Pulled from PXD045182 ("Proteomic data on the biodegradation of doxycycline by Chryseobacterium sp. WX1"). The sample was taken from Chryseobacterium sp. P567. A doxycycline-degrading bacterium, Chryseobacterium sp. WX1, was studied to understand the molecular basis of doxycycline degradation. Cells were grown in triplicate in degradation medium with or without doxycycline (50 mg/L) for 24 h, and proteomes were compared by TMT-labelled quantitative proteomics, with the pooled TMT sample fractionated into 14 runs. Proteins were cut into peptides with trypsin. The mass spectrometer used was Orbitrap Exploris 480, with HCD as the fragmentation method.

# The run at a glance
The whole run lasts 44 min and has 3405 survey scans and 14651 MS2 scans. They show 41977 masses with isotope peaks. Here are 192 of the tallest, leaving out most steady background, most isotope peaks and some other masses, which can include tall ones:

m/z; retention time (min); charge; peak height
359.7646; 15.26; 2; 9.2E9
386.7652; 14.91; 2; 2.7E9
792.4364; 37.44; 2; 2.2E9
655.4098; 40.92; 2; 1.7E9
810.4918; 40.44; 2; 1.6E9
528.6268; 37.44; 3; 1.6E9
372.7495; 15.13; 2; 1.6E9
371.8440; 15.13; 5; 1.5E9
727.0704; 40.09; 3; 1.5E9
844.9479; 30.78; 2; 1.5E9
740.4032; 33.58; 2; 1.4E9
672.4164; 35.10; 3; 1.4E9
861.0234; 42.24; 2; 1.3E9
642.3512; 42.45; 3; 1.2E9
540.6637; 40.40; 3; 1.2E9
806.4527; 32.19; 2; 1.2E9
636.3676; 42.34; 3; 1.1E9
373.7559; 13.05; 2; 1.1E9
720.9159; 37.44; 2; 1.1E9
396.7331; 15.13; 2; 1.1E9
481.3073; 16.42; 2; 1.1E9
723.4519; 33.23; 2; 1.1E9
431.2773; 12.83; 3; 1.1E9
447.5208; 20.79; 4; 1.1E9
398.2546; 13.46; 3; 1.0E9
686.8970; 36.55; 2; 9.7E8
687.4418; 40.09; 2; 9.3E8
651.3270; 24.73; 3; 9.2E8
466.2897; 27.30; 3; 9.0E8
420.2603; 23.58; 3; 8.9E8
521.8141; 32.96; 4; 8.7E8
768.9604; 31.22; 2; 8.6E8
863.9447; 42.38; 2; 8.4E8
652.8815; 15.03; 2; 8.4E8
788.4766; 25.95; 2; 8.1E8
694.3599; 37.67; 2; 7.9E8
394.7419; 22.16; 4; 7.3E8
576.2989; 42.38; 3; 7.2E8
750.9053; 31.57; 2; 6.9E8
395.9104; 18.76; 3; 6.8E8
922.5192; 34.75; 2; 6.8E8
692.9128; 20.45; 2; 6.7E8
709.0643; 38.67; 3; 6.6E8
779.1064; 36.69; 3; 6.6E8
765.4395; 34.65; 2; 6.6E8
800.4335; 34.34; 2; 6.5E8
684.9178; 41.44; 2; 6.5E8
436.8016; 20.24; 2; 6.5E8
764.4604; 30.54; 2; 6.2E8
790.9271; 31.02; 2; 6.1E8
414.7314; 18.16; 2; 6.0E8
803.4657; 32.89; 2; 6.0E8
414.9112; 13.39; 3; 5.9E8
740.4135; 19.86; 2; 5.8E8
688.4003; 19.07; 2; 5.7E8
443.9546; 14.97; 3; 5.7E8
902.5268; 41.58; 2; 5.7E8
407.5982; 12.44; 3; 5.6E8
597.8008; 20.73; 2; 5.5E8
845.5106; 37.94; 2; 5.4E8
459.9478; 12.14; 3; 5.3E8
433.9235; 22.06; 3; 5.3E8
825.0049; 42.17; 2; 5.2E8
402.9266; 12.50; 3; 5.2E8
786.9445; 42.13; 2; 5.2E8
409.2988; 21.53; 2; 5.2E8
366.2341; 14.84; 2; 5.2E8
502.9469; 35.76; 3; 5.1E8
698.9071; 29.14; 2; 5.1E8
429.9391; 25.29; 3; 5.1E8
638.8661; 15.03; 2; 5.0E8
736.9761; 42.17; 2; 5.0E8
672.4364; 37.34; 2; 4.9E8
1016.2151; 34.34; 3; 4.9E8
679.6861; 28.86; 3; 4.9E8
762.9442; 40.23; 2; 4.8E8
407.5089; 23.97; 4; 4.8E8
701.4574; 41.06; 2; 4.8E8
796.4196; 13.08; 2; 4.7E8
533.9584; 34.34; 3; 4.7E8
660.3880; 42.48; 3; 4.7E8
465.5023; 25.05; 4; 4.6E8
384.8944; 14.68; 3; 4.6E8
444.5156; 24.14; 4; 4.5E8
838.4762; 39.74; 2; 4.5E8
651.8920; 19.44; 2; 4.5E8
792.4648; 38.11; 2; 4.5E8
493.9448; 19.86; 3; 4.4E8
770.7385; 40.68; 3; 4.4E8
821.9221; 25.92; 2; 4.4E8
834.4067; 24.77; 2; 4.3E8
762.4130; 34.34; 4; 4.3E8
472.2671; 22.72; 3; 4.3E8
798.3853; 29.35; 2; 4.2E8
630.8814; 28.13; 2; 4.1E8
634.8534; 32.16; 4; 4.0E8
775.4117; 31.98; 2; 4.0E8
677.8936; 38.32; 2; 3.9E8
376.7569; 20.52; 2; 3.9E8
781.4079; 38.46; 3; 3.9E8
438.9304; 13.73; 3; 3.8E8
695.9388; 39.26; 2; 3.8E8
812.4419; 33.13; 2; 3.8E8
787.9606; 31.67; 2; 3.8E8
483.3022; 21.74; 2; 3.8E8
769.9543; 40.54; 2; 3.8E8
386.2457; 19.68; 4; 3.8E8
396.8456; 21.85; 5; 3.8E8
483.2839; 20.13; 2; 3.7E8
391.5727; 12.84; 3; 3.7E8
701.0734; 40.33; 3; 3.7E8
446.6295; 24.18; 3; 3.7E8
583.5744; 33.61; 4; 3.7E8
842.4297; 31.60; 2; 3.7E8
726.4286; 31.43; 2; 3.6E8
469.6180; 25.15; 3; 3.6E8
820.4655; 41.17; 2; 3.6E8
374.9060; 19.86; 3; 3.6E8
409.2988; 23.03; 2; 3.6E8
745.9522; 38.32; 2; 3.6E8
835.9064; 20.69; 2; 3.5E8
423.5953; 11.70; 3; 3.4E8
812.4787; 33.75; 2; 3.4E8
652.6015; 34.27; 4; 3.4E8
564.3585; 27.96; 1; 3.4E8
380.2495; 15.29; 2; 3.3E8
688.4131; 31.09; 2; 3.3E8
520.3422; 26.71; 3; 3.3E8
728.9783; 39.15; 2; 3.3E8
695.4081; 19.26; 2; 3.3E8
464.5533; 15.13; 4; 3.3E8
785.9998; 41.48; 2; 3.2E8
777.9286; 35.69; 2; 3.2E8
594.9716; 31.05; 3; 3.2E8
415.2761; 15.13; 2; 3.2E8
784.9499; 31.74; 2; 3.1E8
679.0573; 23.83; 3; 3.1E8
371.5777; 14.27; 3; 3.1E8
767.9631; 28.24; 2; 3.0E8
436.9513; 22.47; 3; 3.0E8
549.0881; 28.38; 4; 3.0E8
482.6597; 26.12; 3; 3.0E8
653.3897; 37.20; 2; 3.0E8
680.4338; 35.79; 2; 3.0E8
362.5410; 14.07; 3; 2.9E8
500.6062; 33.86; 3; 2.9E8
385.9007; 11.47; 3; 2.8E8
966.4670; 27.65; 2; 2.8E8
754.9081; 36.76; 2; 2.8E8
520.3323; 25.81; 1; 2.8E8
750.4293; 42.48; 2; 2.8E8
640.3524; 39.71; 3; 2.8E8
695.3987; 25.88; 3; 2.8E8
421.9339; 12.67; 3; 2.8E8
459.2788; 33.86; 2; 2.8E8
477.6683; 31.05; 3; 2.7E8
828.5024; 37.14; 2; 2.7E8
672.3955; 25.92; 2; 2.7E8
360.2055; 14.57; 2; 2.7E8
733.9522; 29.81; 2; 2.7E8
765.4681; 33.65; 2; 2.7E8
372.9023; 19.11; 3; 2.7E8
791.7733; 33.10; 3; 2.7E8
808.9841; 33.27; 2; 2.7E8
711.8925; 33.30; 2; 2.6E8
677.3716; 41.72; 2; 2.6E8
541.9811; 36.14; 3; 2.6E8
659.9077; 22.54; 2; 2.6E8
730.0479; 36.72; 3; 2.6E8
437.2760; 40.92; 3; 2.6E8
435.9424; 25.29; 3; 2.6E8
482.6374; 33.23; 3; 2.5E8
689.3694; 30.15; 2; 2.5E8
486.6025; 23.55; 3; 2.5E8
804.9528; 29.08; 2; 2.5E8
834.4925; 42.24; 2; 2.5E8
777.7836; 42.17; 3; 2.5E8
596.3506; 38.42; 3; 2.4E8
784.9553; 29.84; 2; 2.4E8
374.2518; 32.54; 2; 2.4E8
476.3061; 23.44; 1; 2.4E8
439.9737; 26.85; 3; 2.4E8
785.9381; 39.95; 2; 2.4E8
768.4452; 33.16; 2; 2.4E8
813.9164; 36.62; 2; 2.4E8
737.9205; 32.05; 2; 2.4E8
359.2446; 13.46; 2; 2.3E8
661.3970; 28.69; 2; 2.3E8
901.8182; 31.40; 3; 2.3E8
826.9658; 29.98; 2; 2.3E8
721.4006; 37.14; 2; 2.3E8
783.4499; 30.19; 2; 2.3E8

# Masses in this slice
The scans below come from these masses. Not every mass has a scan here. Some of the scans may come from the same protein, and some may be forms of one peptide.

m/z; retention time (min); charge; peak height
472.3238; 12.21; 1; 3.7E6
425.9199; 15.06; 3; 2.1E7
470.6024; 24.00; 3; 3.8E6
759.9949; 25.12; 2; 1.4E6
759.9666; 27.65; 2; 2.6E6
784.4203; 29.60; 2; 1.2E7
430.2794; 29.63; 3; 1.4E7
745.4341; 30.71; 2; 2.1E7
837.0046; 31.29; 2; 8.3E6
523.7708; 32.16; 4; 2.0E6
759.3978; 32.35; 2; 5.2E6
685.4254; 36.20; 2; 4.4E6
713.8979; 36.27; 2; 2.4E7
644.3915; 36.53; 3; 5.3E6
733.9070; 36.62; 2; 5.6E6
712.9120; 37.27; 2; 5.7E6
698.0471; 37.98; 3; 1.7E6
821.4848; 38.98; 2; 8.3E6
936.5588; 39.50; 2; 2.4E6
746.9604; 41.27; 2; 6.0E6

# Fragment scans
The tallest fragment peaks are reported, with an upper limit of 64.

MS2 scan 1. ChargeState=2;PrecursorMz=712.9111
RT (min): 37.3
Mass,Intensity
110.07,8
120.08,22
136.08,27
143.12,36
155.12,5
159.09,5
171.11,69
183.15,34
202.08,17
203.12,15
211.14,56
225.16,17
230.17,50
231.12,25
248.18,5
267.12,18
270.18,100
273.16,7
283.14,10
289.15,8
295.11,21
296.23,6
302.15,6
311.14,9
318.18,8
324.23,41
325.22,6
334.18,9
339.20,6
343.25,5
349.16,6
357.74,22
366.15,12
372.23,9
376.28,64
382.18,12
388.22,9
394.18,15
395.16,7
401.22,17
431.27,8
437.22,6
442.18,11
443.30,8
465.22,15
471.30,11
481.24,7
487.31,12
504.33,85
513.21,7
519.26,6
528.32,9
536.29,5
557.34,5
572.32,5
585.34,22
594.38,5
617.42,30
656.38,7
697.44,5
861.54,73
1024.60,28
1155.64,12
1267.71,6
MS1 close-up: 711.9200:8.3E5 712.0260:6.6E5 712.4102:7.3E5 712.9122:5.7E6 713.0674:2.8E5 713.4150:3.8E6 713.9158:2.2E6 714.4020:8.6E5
Fragment assignments: y1 +K(tmt) 376.28, y2 +Q 504.33, y3 +I 617.42, y5 +FP 861.54, y5 2+ 431.27, y6 +Y 1024.60, y7 +M 1155.64, b2 +AV 171.11, b3 +V 270.18, b4 +M 401.22, y2-NH3 487.31, y4-NH3 697.44, a2 143.12, internal PI-CO 183.15, internal VM-CO 203.12, internal PI 211.14, internal VM 231.12, internal MY-CO 267.12, internal YF-CO 283.14, internal MY 295.11, internal YF 311.14, internal PIQ 339.20, internal VMY 394.18, internal MYF 442.18, immonium F 120.08, immonium Y 136.08, cleaved tag 230.17
Shortlist:
1. AVVMYFPIQK(tmt) | 99%
Protein: 2,3,4,5-tetrahydropyridine-2,6-dicarboxylate N-succinyltransferase (EU348_22280, A0A411DTN9, Chryseobacterium indologenes)

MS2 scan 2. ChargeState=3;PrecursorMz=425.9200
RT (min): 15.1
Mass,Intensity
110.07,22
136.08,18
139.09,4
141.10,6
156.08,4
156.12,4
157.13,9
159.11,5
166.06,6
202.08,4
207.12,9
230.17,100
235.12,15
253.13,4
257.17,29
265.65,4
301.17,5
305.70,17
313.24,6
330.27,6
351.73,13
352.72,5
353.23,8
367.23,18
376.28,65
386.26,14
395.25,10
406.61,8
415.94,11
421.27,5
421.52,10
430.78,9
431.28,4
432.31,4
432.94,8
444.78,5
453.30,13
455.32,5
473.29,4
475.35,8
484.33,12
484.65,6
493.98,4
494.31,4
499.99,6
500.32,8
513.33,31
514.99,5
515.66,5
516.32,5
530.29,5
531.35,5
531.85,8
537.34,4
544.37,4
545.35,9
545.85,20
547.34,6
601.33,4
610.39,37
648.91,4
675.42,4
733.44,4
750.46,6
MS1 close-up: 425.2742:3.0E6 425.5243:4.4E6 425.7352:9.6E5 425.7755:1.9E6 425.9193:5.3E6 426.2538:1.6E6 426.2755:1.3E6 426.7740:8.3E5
Fragment assignments: y1 +K(tmt) 376.28, y2 +V 475.35, y4 +AE 675.42, b1 +(tmt)-H 367.23, b2 +Y 530.29, b2 2+ 265.65, b3 +A 601.33, b3 2+ 301.17, immonium H 110.07, immonium Y 136.08, cleaved tag 230.17
Shortlist:
1. (tmt)-HYAAEVK(tmt) | 90%
Protein: histidine kinase (EU348_07435, A0A411DKY7, Chryseobacterium indologenes)

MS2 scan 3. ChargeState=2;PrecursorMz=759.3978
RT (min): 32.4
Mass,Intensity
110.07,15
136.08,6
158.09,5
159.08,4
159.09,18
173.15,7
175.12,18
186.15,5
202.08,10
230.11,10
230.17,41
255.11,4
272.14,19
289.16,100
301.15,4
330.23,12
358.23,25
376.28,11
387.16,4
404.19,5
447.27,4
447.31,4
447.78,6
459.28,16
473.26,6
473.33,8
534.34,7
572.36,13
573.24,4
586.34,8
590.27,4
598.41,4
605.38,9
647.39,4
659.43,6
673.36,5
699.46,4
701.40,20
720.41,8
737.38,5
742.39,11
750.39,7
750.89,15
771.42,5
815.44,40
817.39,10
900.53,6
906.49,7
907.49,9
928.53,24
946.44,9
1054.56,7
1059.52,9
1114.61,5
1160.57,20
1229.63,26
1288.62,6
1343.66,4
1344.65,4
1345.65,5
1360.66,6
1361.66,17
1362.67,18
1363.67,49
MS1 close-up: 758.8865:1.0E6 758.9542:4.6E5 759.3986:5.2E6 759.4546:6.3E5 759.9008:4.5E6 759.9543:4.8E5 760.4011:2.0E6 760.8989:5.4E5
Fragment assignments: y1 +R 175.12, y2 +N 289.16, y3 +D 404.19, y4 +W 590.27, y6 +NI 817.39, y7 +E 946.44, y8 +I 1059.52, y9 +T 1160.57, b1 +(tmt)-Q 358.23, b2 +T 459.28, b3 +I 572.36, b4 +E 701.40, b5 +N 815.44, b6 +I 928.53, b7 +W 1114.61, b8 +D 1229.63, y1-NH3 158.09, y2-NH3 272.14, y3-NH3 387.16, y4-NH3 573.24, a1 330.23, a6 900.53, precursor-H2O 2+ 750.39, precursor-NH3 2+ 750.89, immonium W 159.09, cleaved tag 230.17
Shortlist:
1. (tmt)-QTIENIWDNR | 99%
Protein: 2,3,4,5-tetrahydropyridine-2,6-dicarboxylate N-succinyltransferase (EU348_22280, A0A411DTN9, Chryseobacterium indologenes)

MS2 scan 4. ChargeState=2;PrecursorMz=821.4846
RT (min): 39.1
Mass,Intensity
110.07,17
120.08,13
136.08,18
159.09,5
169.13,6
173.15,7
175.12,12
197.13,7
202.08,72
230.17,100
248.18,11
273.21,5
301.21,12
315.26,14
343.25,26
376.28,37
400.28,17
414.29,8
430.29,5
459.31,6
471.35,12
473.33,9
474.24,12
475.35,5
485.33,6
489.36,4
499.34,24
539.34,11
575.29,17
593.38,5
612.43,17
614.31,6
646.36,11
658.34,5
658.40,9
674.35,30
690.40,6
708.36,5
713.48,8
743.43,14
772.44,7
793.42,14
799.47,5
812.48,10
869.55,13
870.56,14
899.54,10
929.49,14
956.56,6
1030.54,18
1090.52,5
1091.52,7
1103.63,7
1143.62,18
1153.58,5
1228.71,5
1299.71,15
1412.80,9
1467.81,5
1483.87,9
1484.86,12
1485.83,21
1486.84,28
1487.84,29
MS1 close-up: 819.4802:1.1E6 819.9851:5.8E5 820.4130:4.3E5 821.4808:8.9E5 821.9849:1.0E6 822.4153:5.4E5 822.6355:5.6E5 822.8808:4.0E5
Fragment assignments: y1 +K(tmt) 376.28, y2 +Y 539.34, y4 +GF 743.43, y6 +GE 929.49, y7 +T 1030.54, y8 +L 1143.62, y10 +GV 1299.71, b1 +(tmt)-L 343.25, b2 +G 400.28, b3 +V 499.34, b4 +L 612.43, b5 +T 713.48, b7 +GE 899.54, b8 +G 956.56, b9 +F 1103.63, a1 315.26, a3 471.35, precursor-H2O 2+ 812.48, immonium F 120.08, immonium Y 136.08, cleaved tag 230.17
Shortlist:
1. (tmt)-LGVLTGEGFYK(tmt) | 99%
Protein: 3-hydroxyacyl-CoA dehydrogenase (EU348_03945, A0A411DJ02, Chryseobacterium indologenes)

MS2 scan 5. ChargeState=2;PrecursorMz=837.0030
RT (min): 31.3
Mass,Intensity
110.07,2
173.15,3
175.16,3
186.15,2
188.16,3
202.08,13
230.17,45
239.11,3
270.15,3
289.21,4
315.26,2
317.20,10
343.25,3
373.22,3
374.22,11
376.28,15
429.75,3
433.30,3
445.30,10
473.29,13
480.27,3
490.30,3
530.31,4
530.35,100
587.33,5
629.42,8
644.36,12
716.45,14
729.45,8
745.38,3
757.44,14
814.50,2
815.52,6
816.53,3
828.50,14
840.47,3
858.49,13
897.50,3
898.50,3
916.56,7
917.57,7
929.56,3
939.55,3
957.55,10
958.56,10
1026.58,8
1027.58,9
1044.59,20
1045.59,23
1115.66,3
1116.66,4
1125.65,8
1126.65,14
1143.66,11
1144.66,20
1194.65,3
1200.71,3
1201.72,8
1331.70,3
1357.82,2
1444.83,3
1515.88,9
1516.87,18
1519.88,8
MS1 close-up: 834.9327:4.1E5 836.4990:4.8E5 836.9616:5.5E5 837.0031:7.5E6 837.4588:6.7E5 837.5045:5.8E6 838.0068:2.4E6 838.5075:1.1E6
Fragment assignments: y1 +K(tmt) 376.28, y2 +G 433.30, y3 +P 530.35, y4 +V 629.42, y5 +S 716.45, y6 +V 815.52, y7 +T 916.56, y11 1200.71, b1 +(tmt)-S 317.20, b2 +G 374.22, b3 +V 473.29, b4 +G 530.31, b5 +G 587.33, b6 +G 644.36, b7 +I 757.44, b8 +T 858.49, b9 +V 957.55, b10 +S 1044.59, b11 +V 1143.66, b8-H2O 840.47, b9-H2O 939.55, b10-H2O 1026.58, b11-H2O 1125.65, a1 289.21, a3 445.30, a7 729.45, a9 929.56, a11 1115.66, cleaved tag 230.17, y7 13C 917.57, b9 13C 958.56, b10-H2O 13C 1027.58, b10 13C 1045.59
Shortlist:
1. (tmt)-SGVGGGITVSVPGK(tmt) | 99%
Protein: Glutaminase (glsA, A0A0N0ZZ55, Chryseobacterium indologenes)

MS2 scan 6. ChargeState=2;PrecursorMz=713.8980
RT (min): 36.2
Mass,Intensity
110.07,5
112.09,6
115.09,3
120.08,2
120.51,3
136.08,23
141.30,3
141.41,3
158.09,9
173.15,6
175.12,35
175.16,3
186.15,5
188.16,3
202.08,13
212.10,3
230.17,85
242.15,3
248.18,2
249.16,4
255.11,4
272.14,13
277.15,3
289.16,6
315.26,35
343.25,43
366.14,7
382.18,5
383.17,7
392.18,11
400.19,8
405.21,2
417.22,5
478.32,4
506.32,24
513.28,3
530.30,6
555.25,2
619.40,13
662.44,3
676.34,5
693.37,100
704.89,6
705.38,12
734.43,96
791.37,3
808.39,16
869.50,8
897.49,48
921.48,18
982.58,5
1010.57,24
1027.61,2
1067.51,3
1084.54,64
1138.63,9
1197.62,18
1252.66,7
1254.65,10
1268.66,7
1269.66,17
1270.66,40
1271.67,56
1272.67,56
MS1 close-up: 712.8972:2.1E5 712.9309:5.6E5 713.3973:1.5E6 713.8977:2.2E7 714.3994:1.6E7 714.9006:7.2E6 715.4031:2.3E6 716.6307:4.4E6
Fragment assignments: y1 +R 175.12, y2 +N 289.16, y3 +Q 417.22, y4 +L 530.30, y5 +Y 693.37, y6 +D 808.39, y7 +L 921.48, y8 +Y 1084.54, b1 +(tmt)-I 343.25, b2 +Y 506.32, b3 +L 619.40, b4 +D 734.43, b5 +Y 897.49, b6 +L 1010.57, b7 +Q 1138.63, y1-NH3 158.09, y2-NH3 272.14, y3-NH3 400.19, y4-NH3 513.28, y5-NH3 676.34, y6-NH3 791.37, y8-NH3 1067.51, a1 315.26, a2 478.32, a5 869.50, a6 982.58, precursor-H2O 2+ 704.89, precursor-NH3 2+ 705.38, internal LQ 242.15, internal YL-CO 249.16, internal YL 277.15, internal YLD 392.18, internal YLQ 405.21, internal YLDY 555.25, immonium R-NH3 112.09, immonium Y 136.08, cleaved tag 230.17
Shortlist:
1. (tmt)-IYLDYLQNR | 99%
Protein: DNA ligase (ATP) (ligD, A0A411DHY8, Chryseobacterium indologenes)

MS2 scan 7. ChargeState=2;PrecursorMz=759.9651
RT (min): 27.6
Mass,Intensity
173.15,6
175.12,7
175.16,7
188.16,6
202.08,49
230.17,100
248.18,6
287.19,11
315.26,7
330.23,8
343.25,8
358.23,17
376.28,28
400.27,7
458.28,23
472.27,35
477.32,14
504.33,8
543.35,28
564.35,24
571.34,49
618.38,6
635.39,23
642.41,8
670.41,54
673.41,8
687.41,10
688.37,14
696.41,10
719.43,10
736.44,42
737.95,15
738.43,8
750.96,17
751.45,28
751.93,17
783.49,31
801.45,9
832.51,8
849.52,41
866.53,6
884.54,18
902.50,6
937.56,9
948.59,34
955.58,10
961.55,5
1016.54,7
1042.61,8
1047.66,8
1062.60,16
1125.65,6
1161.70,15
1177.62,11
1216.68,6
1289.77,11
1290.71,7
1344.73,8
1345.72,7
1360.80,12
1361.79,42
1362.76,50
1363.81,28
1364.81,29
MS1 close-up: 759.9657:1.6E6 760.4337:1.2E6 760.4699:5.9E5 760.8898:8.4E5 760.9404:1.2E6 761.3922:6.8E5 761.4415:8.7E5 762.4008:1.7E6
Fragment assignments: y1 +K(tmt) 376.28, y2 +T 477.32, y3 +S 564.35, y4 +A 635.39, y5 +T 736.44, y6 +L 849.52, y7 +V 948.59, y8 +V 1047.66, y9 +N 1161.70, b1 +(tmt)-G 287.19, b2 +A 358.23, b3 +N 472.27, b4 +V 571.34, b5 +V 670.41, b6 +L 783.49, b7 +T 884.54, b8 +A 955.58, b9 +S 1042.61, b7-H2O 866.53, b8-H2O 937.56, b10-H2O 1125.65, a2 330.23, a4 543.35, a5 642.41, precursor-H2O 2+ 750.96, precursor-NH3 2+ 751.45, cleaved tag 230.17
Shortlist:
1. (tmt)-GANVVLTASTK(tmt) | 99%
Protein: 2,3,4,5-tetrahydropyridine-2,6-dicarboxylate N-succinyltransferase (EU348_22280, A0A411DTN9, Chryseobacterium indologenes)

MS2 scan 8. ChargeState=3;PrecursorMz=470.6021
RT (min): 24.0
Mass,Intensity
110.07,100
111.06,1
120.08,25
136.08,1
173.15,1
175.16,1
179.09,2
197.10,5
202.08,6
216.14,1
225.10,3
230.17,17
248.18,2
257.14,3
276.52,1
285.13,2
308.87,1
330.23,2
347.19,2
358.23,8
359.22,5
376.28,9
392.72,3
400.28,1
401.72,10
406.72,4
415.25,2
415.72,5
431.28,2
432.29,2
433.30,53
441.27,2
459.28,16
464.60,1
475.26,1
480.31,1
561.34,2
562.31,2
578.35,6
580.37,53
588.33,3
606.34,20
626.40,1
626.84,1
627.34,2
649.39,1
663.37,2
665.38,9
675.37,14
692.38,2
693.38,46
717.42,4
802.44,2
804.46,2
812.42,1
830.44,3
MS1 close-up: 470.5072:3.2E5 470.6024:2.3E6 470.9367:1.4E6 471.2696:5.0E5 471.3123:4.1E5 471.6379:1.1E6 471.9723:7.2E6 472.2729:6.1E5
Fragment assignments: y1 +K(tmt) 376.28, y3 +GF 580.37, y4 +H 717.42, y4 2+ 359.22, b1 +(tmt)-Q 358.23, b2 +T 459.28, b4 +AY 693.38, b5 +H 830.44, b5 2+ 415.72, b2-H2O 441.27, b4-H2O 675.37, b5-H2O 812.42, b5-H2O 2+ 406.72, a1 330.23, a2 431.28, a4 665.38, a5 802.44, precursor-H2O 3+ 464.60, immonium H 110.07, immonium F 120.08, immonium Y 136.08, cleaved tag 230.17
Shortlist:
1. (tmt)-QTAYHGFK(tmt) | 85%
2. (tmt)-QTAYHFGK(tmt) | 10%
These differ by one swap of neighbours.
Protein: 3-hydroxyacyl-CoA dehydrogenase (EU348_03945, A0A411DJ02, Chryseobacterium indologenes)

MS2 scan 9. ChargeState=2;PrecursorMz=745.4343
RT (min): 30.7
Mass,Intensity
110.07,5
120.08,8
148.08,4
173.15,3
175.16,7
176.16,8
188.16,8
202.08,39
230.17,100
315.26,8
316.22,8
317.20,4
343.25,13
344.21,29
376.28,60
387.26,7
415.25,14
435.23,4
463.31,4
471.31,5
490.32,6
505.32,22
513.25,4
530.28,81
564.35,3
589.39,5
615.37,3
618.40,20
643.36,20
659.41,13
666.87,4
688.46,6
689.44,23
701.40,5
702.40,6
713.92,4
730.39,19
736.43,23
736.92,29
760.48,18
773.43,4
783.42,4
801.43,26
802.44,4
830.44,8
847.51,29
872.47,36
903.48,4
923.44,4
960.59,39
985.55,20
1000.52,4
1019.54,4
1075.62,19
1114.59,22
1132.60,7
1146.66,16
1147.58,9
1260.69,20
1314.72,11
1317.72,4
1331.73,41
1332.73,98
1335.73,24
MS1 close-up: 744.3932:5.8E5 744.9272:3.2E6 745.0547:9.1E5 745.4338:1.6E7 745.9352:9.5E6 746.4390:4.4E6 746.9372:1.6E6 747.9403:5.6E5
Fragment assignments: y1 +K(tmt) 376.28, y2 +E 505.32, y3 +L 618.40, y4 +A 689.44, y5 +A 760.48, y6 +S 847.51, y7 +L 960.59, y8 +D 1075.62, y9 +A 1146.66, b1 +(tmt)-N 344.21, b2 +A 415.25, b3 +D 530.28, b4 +L 643.36, b5 +S 730.39, b6 +A 801.43, b7 +A 872.47, b8 +L 985.55, b9 +E 1114.59, b3-NH3 513.25, b6-H2O 783.42, a1 316.22, a2 387.26, a4 615.37, a5 702.40, a6 773.43, precursor-H2O 2+ 736.43, precursor-NH3 2+ 736.92, cleaved tag 230.17
Shortlist:
1. (tmt)-NADLSAALEK(tmt) | 99%
Protein: Large ribosomal subunit protein bL9 (rplI, A0A411DL22, Chryseobacterium indologenes)

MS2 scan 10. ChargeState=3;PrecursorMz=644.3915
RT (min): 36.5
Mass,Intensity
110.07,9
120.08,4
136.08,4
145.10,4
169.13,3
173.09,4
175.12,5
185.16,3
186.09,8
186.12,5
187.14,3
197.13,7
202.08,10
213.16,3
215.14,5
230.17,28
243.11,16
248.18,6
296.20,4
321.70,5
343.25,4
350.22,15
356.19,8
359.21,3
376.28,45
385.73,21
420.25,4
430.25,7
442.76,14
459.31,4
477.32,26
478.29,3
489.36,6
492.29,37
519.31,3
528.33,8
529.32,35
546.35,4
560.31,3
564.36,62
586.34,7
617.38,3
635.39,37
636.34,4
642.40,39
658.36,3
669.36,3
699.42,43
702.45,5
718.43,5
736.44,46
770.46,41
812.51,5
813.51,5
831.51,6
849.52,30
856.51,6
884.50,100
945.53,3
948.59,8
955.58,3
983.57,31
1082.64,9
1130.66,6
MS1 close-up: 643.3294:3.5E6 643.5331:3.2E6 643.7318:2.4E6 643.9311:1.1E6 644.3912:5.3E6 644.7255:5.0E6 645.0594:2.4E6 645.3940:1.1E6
Against scan 7, this peptide measures about 412.24 Da heavier. Shared peaks include that scan's y1, y2, y3, y4, y5, y6 and y7. Moved by the same mass: that scan's b1 to 699.42 (b5 here), b2 to 770.46 (b6 here), b3 to 884.50 (b7 here), b4 to 983.57 (b8 here), b5 to 1082.64 (b9 here).
Fragment assignments: y1 +K(tmt) 376.28, y2 +T 477.32, y3 +S 564.36, y4 +A 635.39, y5 +T 736.44, y6 +L 849.52, y7 +V 948.59, b1 +(tmt)-E 359.21, b2 +A 430.25, b3 +V 529.32, b4 +L 642.40, b5 +G 699.42, b6 +A 770.46, b7 +N 884.50, b8 +V 983.57, b9 +V 1082.64, y2-H2O 459.31, y3-H2O 546.35, y4-H2O 617.38, y5-H2O 718.43, y6-H2O 831.51, a7 856.51, a8 955.58, internal TA-CO 145.10, internal TA 173.09, internal VL-CO 185.16, internal AN 186.09, internal LT-CO 187.14, internal LT-H2O 197.13, internal VL 213.16, internal LT 215.14, internal GAN 243.11, internal LGAN 356.19, cleaved tag 230.17
Shortlist:
1. (tmt)-EAVLGANVVLTASTK(tmt) | 99%
Protein: 2,3,4,5-tetrahydropyridine-2,6-dicarboxylate N-succinyltransferase (EU348_22280, A0A411DTN9, Chryseobacterium indologenes)

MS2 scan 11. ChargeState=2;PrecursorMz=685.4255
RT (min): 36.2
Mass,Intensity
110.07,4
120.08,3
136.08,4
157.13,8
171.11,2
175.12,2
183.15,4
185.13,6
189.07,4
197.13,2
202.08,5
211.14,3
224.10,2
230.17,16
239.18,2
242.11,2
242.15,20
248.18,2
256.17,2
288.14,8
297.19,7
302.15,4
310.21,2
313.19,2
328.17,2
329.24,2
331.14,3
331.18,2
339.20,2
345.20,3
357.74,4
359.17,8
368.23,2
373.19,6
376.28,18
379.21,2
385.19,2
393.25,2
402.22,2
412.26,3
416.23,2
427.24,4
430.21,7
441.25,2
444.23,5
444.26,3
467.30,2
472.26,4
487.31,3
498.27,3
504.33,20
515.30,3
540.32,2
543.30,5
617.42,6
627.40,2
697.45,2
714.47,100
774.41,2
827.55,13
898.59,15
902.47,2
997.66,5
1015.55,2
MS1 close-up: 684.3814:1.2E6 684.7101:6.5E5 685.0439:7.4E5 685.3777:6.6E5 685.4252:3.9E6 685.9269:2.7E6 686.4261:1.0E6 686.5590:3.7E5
Fragment assignments: y1 +K(tmt) 376.28, y2 +Q 504.33, y3 +I 617.42, y4 +P 714.47, y5 +L 827.55, y6 +A 898.59, y7 +V 997.66, b2 +AI 185.13, b3 +G 242.15, b4 +M 373.19, b5 +V 472.26, b6 +A 543.30, y2-NH3 487.31, y4-NH3 697.45, a2 157.13, a4 345.20, a5 444.26, a6 515.30, internal IG 171.11, internal LP-CO 183.15, internal GM 189.07, internal LP 211.14, internal GMV 288.14, internal IGM 302.15, internal PIQ 339.20, internal GMVA 359.17, cleaved tag 230.17
Shortlist:
1. AIGMVALPIQK(tmt) | 99%
Protein: 3-hydroxyacyl-CoA dehydrogenase (EU348_03945, A0A411DJ02, Chryseobacterium indologenes)

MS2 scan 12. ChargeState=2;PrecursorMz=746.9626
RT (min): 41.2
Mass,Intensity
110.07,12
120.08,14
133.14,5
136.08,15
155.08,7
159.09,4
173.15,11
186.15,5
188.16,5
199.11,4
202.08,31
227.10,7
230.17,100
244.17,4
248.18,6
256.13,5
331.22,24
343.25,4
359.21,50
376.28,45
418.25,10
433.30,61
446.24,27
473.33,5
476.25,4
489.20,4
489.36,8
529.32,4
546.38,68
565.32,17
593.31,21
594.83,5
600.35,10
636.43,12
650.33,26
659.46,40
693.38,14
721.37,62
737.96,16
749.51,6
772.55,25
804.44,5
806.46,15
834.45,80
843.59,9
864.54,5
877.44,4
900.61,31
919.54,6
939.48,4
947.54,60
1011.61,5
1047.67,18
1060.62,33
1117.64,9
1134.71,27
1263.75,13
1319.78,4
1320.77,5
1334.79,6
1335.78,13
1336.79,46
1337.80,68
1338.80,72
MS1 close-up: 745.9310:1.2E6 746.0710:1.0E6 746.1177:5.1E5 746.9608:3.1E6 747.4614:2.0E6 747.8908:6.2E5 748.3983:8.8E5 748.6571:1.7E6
Fragment assignments: y1 +K(tmt) 376.28, y2 +G 433.30, y3 +L 546.38, y4 +I 659.46, y5 +L 772.55, y6 +A 843.59, y7 +G 900.61, y8 +F 1047.67, y9 +S 1134.71, b1 +(tmt)-E 359.21, b2 +S 446.24, b3 +F 593.31, b4 +G 650.33, b5 +A 721.37, b6 +L 834.45, b7 +I 947.54, b8 +L 1060.62, b9 +G 1117.64, a1 331.22, a2 418.25, a3 565.32, a5 693.38, a6 806.46, a7 919.54, precursor-H2O 2+ 737.96, immonium F 120.08, cleaved tag 230.17
Shortlist:
1. (tmt)-ESFGALILGK(tmt) | 99%
Protein: DNA ligase (ATP) (ligD, A0A411DHY8, Chryseobacterium indologenes)

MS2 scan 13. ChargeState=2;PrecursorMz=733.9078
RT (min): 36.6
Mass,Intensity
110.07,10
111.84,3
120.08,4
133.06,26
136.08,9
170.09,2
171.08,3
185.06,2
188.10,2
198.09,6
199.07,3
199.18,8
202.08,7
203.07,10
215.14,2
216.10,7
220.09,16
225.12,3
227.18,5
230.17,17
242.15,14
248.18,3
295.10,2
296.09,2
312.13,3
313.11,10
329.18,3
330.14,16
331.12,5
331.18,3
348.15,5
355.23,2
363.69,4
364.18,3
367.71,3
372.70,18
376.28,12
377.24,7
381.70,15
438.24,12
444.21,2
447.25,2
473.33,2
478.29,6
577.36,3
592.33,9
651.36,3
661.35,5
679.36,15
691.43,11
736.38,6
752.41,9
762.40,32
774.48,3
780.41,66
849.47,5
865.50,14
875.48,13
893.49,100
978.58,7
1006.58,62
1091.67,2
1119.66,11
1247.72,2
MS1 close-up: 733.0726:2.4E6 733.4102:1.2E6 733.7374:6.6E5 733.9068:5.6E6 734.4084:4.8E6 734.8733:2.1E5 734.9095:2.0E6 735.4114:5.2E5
Fragment assignments: y1 +N 133.06, y2 +S 220.09, y3 +Q 348.15, y8 875.48, b1 +(tmt)-F 377.24, b2 +T 478.29, b3 +N 592.33, b4 +S 679.36, b5 +T 780.41, b6 +L 893.49, b7 +L 1006.58, b8 +L 1119.66, b9 +Q 1247.72, y2-NH3 203.07, y3-H2O 330.14, y3-NH3 331.12, y4-NH3 444.21, b4-H2O 661.35, b5-H2O 762.40, a4 651.36, a5 752.41, a6 865.50, a7 978.58, a8 1091.67, internal TN-CO 188.10, internal TN-H2O 198.09, internal LL-CO 199.18, internal TL 215.14, internal TN 216.10, internal LL 227.18, internal LQ 242.15, internal LQS 329.18, internal LLQ 355.23, immonium F 120.08, cleaved tag 230.17
Shortlist:
1. (tmt)-FTNSTLLLQSN | 99%
Protein: histidine kinase (EU348_07435, A0A411DKY7, Chryseobacterium indologenes)

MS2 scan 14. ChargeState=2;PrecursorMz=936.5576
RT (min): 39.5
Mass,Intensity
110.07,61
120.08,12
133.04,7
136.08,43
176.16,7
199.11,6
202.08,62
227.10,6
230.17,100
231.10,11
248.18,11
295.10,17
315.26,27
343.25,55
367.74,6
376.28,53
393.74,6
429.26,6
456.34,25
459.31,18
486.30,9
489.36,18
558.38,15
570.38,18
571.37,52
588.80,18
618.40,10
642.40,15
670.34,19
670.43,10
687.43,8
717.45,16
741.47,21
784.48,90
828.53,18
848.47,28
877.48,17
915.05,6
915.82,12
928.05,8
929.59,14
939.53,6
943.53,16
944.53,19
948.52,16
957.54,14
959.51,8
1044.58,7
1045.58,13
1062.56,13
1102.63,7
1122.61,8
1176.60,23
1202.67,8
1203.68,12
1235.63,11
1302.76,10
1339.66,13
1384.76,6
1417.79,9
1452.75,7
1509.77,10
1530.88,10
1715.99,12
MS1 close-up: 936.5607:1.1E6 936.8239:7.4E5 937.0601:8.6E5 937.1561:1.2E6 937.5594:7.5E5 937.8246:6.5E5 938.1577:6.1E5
Fragment assignments: y1 +K(tmt) 376.28, y2 +I 489.36, y5 +PVE(me) 828.53, y6 +T 929.59, y9 +TGD 1202.67, b1 +(tmt)-I 343.25, b2 +I 456.34, b3 +D 571.37, b4 +V 670.43, b7 +TGD 943.53, b8 +T 1044.58, a1 315.26, precursor-NH3 2+ 928.05, cleaved tag 230.17, b7 13C 944.53
Shortlist:
1. (tmt)-IIDVTGDTPVE(me)IK(tmt) | 35%
2. (tmt)-IIDVTGSEPIEIK(tmt) | 5%
Another sequence also explains some of the peaks.
Protein: 2,3,4,5-tetrahydropyridine-2,6-dicarboxylate N-succinyltransferase (EU348_22280, A0A411DTN9, Chryseobacterium indologenes), if the peptide is right

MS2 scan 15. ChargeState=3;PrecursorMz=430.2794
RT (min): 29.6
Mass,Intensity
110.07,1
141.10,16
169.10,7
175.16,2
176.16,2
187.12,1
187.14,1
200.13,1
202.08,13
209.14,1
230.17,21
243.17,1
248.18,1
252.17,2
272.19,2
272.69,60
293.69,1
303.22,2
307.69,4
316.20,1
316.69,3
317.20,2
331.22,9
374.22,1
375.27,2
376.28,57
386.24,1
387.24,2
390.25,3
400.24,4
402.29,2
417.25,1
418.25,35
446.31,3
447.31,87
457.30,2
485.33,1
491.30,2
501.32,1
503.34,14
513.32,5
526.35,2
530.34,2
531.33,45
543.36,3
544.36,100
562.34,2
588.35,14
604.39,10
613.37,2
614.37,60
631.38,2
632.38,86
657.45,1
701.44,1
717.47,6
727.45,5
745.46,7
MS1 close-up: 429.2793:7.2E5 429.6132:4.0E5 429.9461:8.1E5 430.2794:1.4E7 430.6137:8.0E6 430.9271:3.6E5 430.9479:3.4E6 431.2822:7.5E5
Fragment assignments: y1 +K(tmt) 376.28, y2 +A 447.31, y3 +P 544.36, y3 2+ 272.69, y4 +I 657.45, b1 +(tmt)-T 331.22, b2 +S 418.25, b3 +I 531.33, b4 +T 632.38, b5 +I 745.46, y3-H2O 526.35, b2-H2O 400.24, b3-H2O 513.32, b4-H2O 614.37, b5-H2O 727.45, a1 303.22, a2 390.25, a3 503.34, a4 604.39, a5 717.47, internal PA-CO 141.10, internal PA 169.10, cleaved tag 230.17
Shortlist:
1. (tmt)-TSITIPAK(tmt) | 99%
Protein: Large ribosomal subunit protein bL9 (rplI, A0A411DL22, Chryseobacterium indologenes)

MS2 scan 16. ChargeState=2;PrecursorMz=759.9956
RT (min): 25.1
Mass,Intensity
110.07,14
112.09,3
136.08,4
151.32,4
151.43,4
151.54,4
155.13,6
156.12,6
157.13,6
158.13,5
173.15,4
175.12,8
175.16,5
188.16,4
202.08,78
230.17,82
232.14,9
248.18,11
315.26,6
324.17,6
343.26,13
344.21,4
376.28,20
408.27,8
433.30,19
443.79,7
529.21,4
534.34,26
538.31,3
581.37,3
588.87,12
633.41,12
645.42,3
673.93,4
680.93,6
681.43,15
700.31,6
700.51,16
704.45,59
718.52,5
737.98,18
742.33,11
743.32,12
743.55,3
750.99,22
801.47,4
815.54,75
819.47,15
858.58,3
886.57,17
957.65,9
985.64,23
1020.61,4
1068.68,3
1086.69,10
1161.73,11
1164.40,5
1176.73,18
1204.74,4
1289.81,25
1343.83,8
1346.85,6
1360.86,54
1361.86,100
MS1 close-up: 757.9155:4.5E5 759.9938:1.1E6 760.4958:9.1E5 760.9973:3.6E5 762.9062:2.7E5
Fragment assignments: y1 +K(tmt) 376.28, y2 +G 433.30, y3 +T 534.34, y4 +V 633.41, y5 +A 704.45, y6 +D 819.47, y7 +K(tmt) 1176.73, y7 2+ 588.87, b1 +(tmt)-L 343.26, b2 +K(tmt) 700.51, b3 +D 815.54, b4 +A 886.57, b4 2+ 443.79, b5 +V 985.64, b6 +T 1086.69, y5-NH3 2+ 344.21, y6-H2O 801.47, b6-H2O 1068.68, a1 315.26, a4 858.58, a5 957.65, precursor-H2O 2+ 750.99, cleaved tag 230.17
Shortlist:
1. (tmt)-LK(tmt)DAVTGK(tmt) | 99%
Protein: histidine kinase (EU348_07435, A0A411DKY7, Chryseobacterium indologenes)

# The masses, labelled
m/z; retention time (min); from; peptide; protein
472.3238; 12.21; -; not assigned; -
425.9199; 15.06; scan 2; (tmt)-HYAAEVK(tmt); histidine kinase (A0A411DKY7)
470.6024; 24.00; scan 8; (tmt)-QTAYHGFK(tmt); 3-hydroxyacyl-CoA dehydrogenase (A0A411DJ02)
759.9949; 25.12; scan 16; (tmt)-LK(tmt)DAVTGK(tmt); histidine kinase (A0A411DKY7)
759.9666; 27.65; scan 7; (tmt)-GANVVLTASTK(tmt); 2,3,4,5-tetrahydropyridine-2,6-dicarboxylate N-succinyltransferase (A0A411DTN9)
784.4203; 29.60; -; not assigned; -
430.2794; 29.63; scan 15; (tmt)-TSITIPAK(tmt); rplI
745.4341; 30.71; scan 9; (tmt)-NADLSAALEK(tmt); rplI
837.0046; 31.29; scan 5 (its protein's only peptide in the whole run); (tmt)-SGVGGGITVSVPGK(tmt); glsA (rests on one peptide)
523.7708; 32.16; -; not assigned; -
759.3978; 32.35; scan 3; (tmt)-QTIENIWDNR; 2,3,4,5-tetrahydropyridine-2,6-dicarboxylate N-succinyltransferase (A0A411DTN9)
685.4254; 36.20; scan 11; AIGMVALPIQK(tmt); 3-hydroxyacyl-CoA dehydrogenase (A0A411DJ02)
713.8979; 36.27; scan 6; (tmt)-IYLDYLQNR; ligD
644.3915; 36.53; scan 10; (tmt)-EAVLGANVVLTASTK(tmt); 2,3,4,5-tetrahydropyridine-2,6-dicarboxylate N-succinyltransferase (A0A411DTN9)
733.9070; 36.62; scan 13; (tmt)-FTNSTLLLQSN; histidine kinase (A0A411DKY7)
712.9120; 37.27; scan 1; AVVMYFPIQK(tmt); 2,3,4,5-tetrahydropyridine-2,6-dicarboxylate N-succinyltransferase (A0A411DTN9)
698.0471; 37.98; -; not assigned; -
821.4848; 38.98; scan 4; (tmt)-LGVLTGEGFYK(tmt); 3-hydroxyacyl-CoA dehydrogenase (A0A411DJ02)
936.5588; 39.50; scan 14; (tmt)-IIDVTGDTPVE(me)IK(tmt) (only a guess); 2,3,4,5-tetrahydropyridine-2,6-dicarboxylate N-succinyltransferase (A0A411DTN9), if the peptide is right
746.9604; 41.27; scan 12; (tmt)-ESFGALILGK(tmt); ligD

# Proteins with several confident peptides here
- Scans 1, 3, 7 and 10: 4 peptides of 2,3,4,5-tetrahydropyridine-2,6-dicarboxylate N-succinyltransferase (EU348_22280, A0A411DTN9, Chryseobacterium indologenes). These scans cover residues 5-14, 57-66 and 188-202 of its 270 residues. Scan 14 may belong here too.
- Scans 2, 13 and 16: 3 peptides of histidine kinase (EU348_07435, A0A411DKY7, Chryseobacterium indologenes). These scans cover residues 185-192, 229-235 and 384-394 of its 577 residues.
- Scans 4, 8 and 11: 3 peptides of 3-hydroxyacyl-CoA dehydrogenase (EU348_03945, A0A411DJ02, Chryseobacterium indologenes). These scans cover residues 21-28, 174-184 and 275-285 of its 298 residues.
- Scans 6 and 12: 2 peptides of DNA ligase (ATP) (ligD, A0A411DHY8, Chryseobacterium indologenes). These scans cover residues 198-207 and 541-549 of its 623 residues.
- Scans 9 and 15: 2 peptides of Large ribosomal subunit protein bL9 (rplI, A0A411DL22, Chryseobacterium indologenes). These scans cover residues 75-82 and 95-104 of its 165 residues.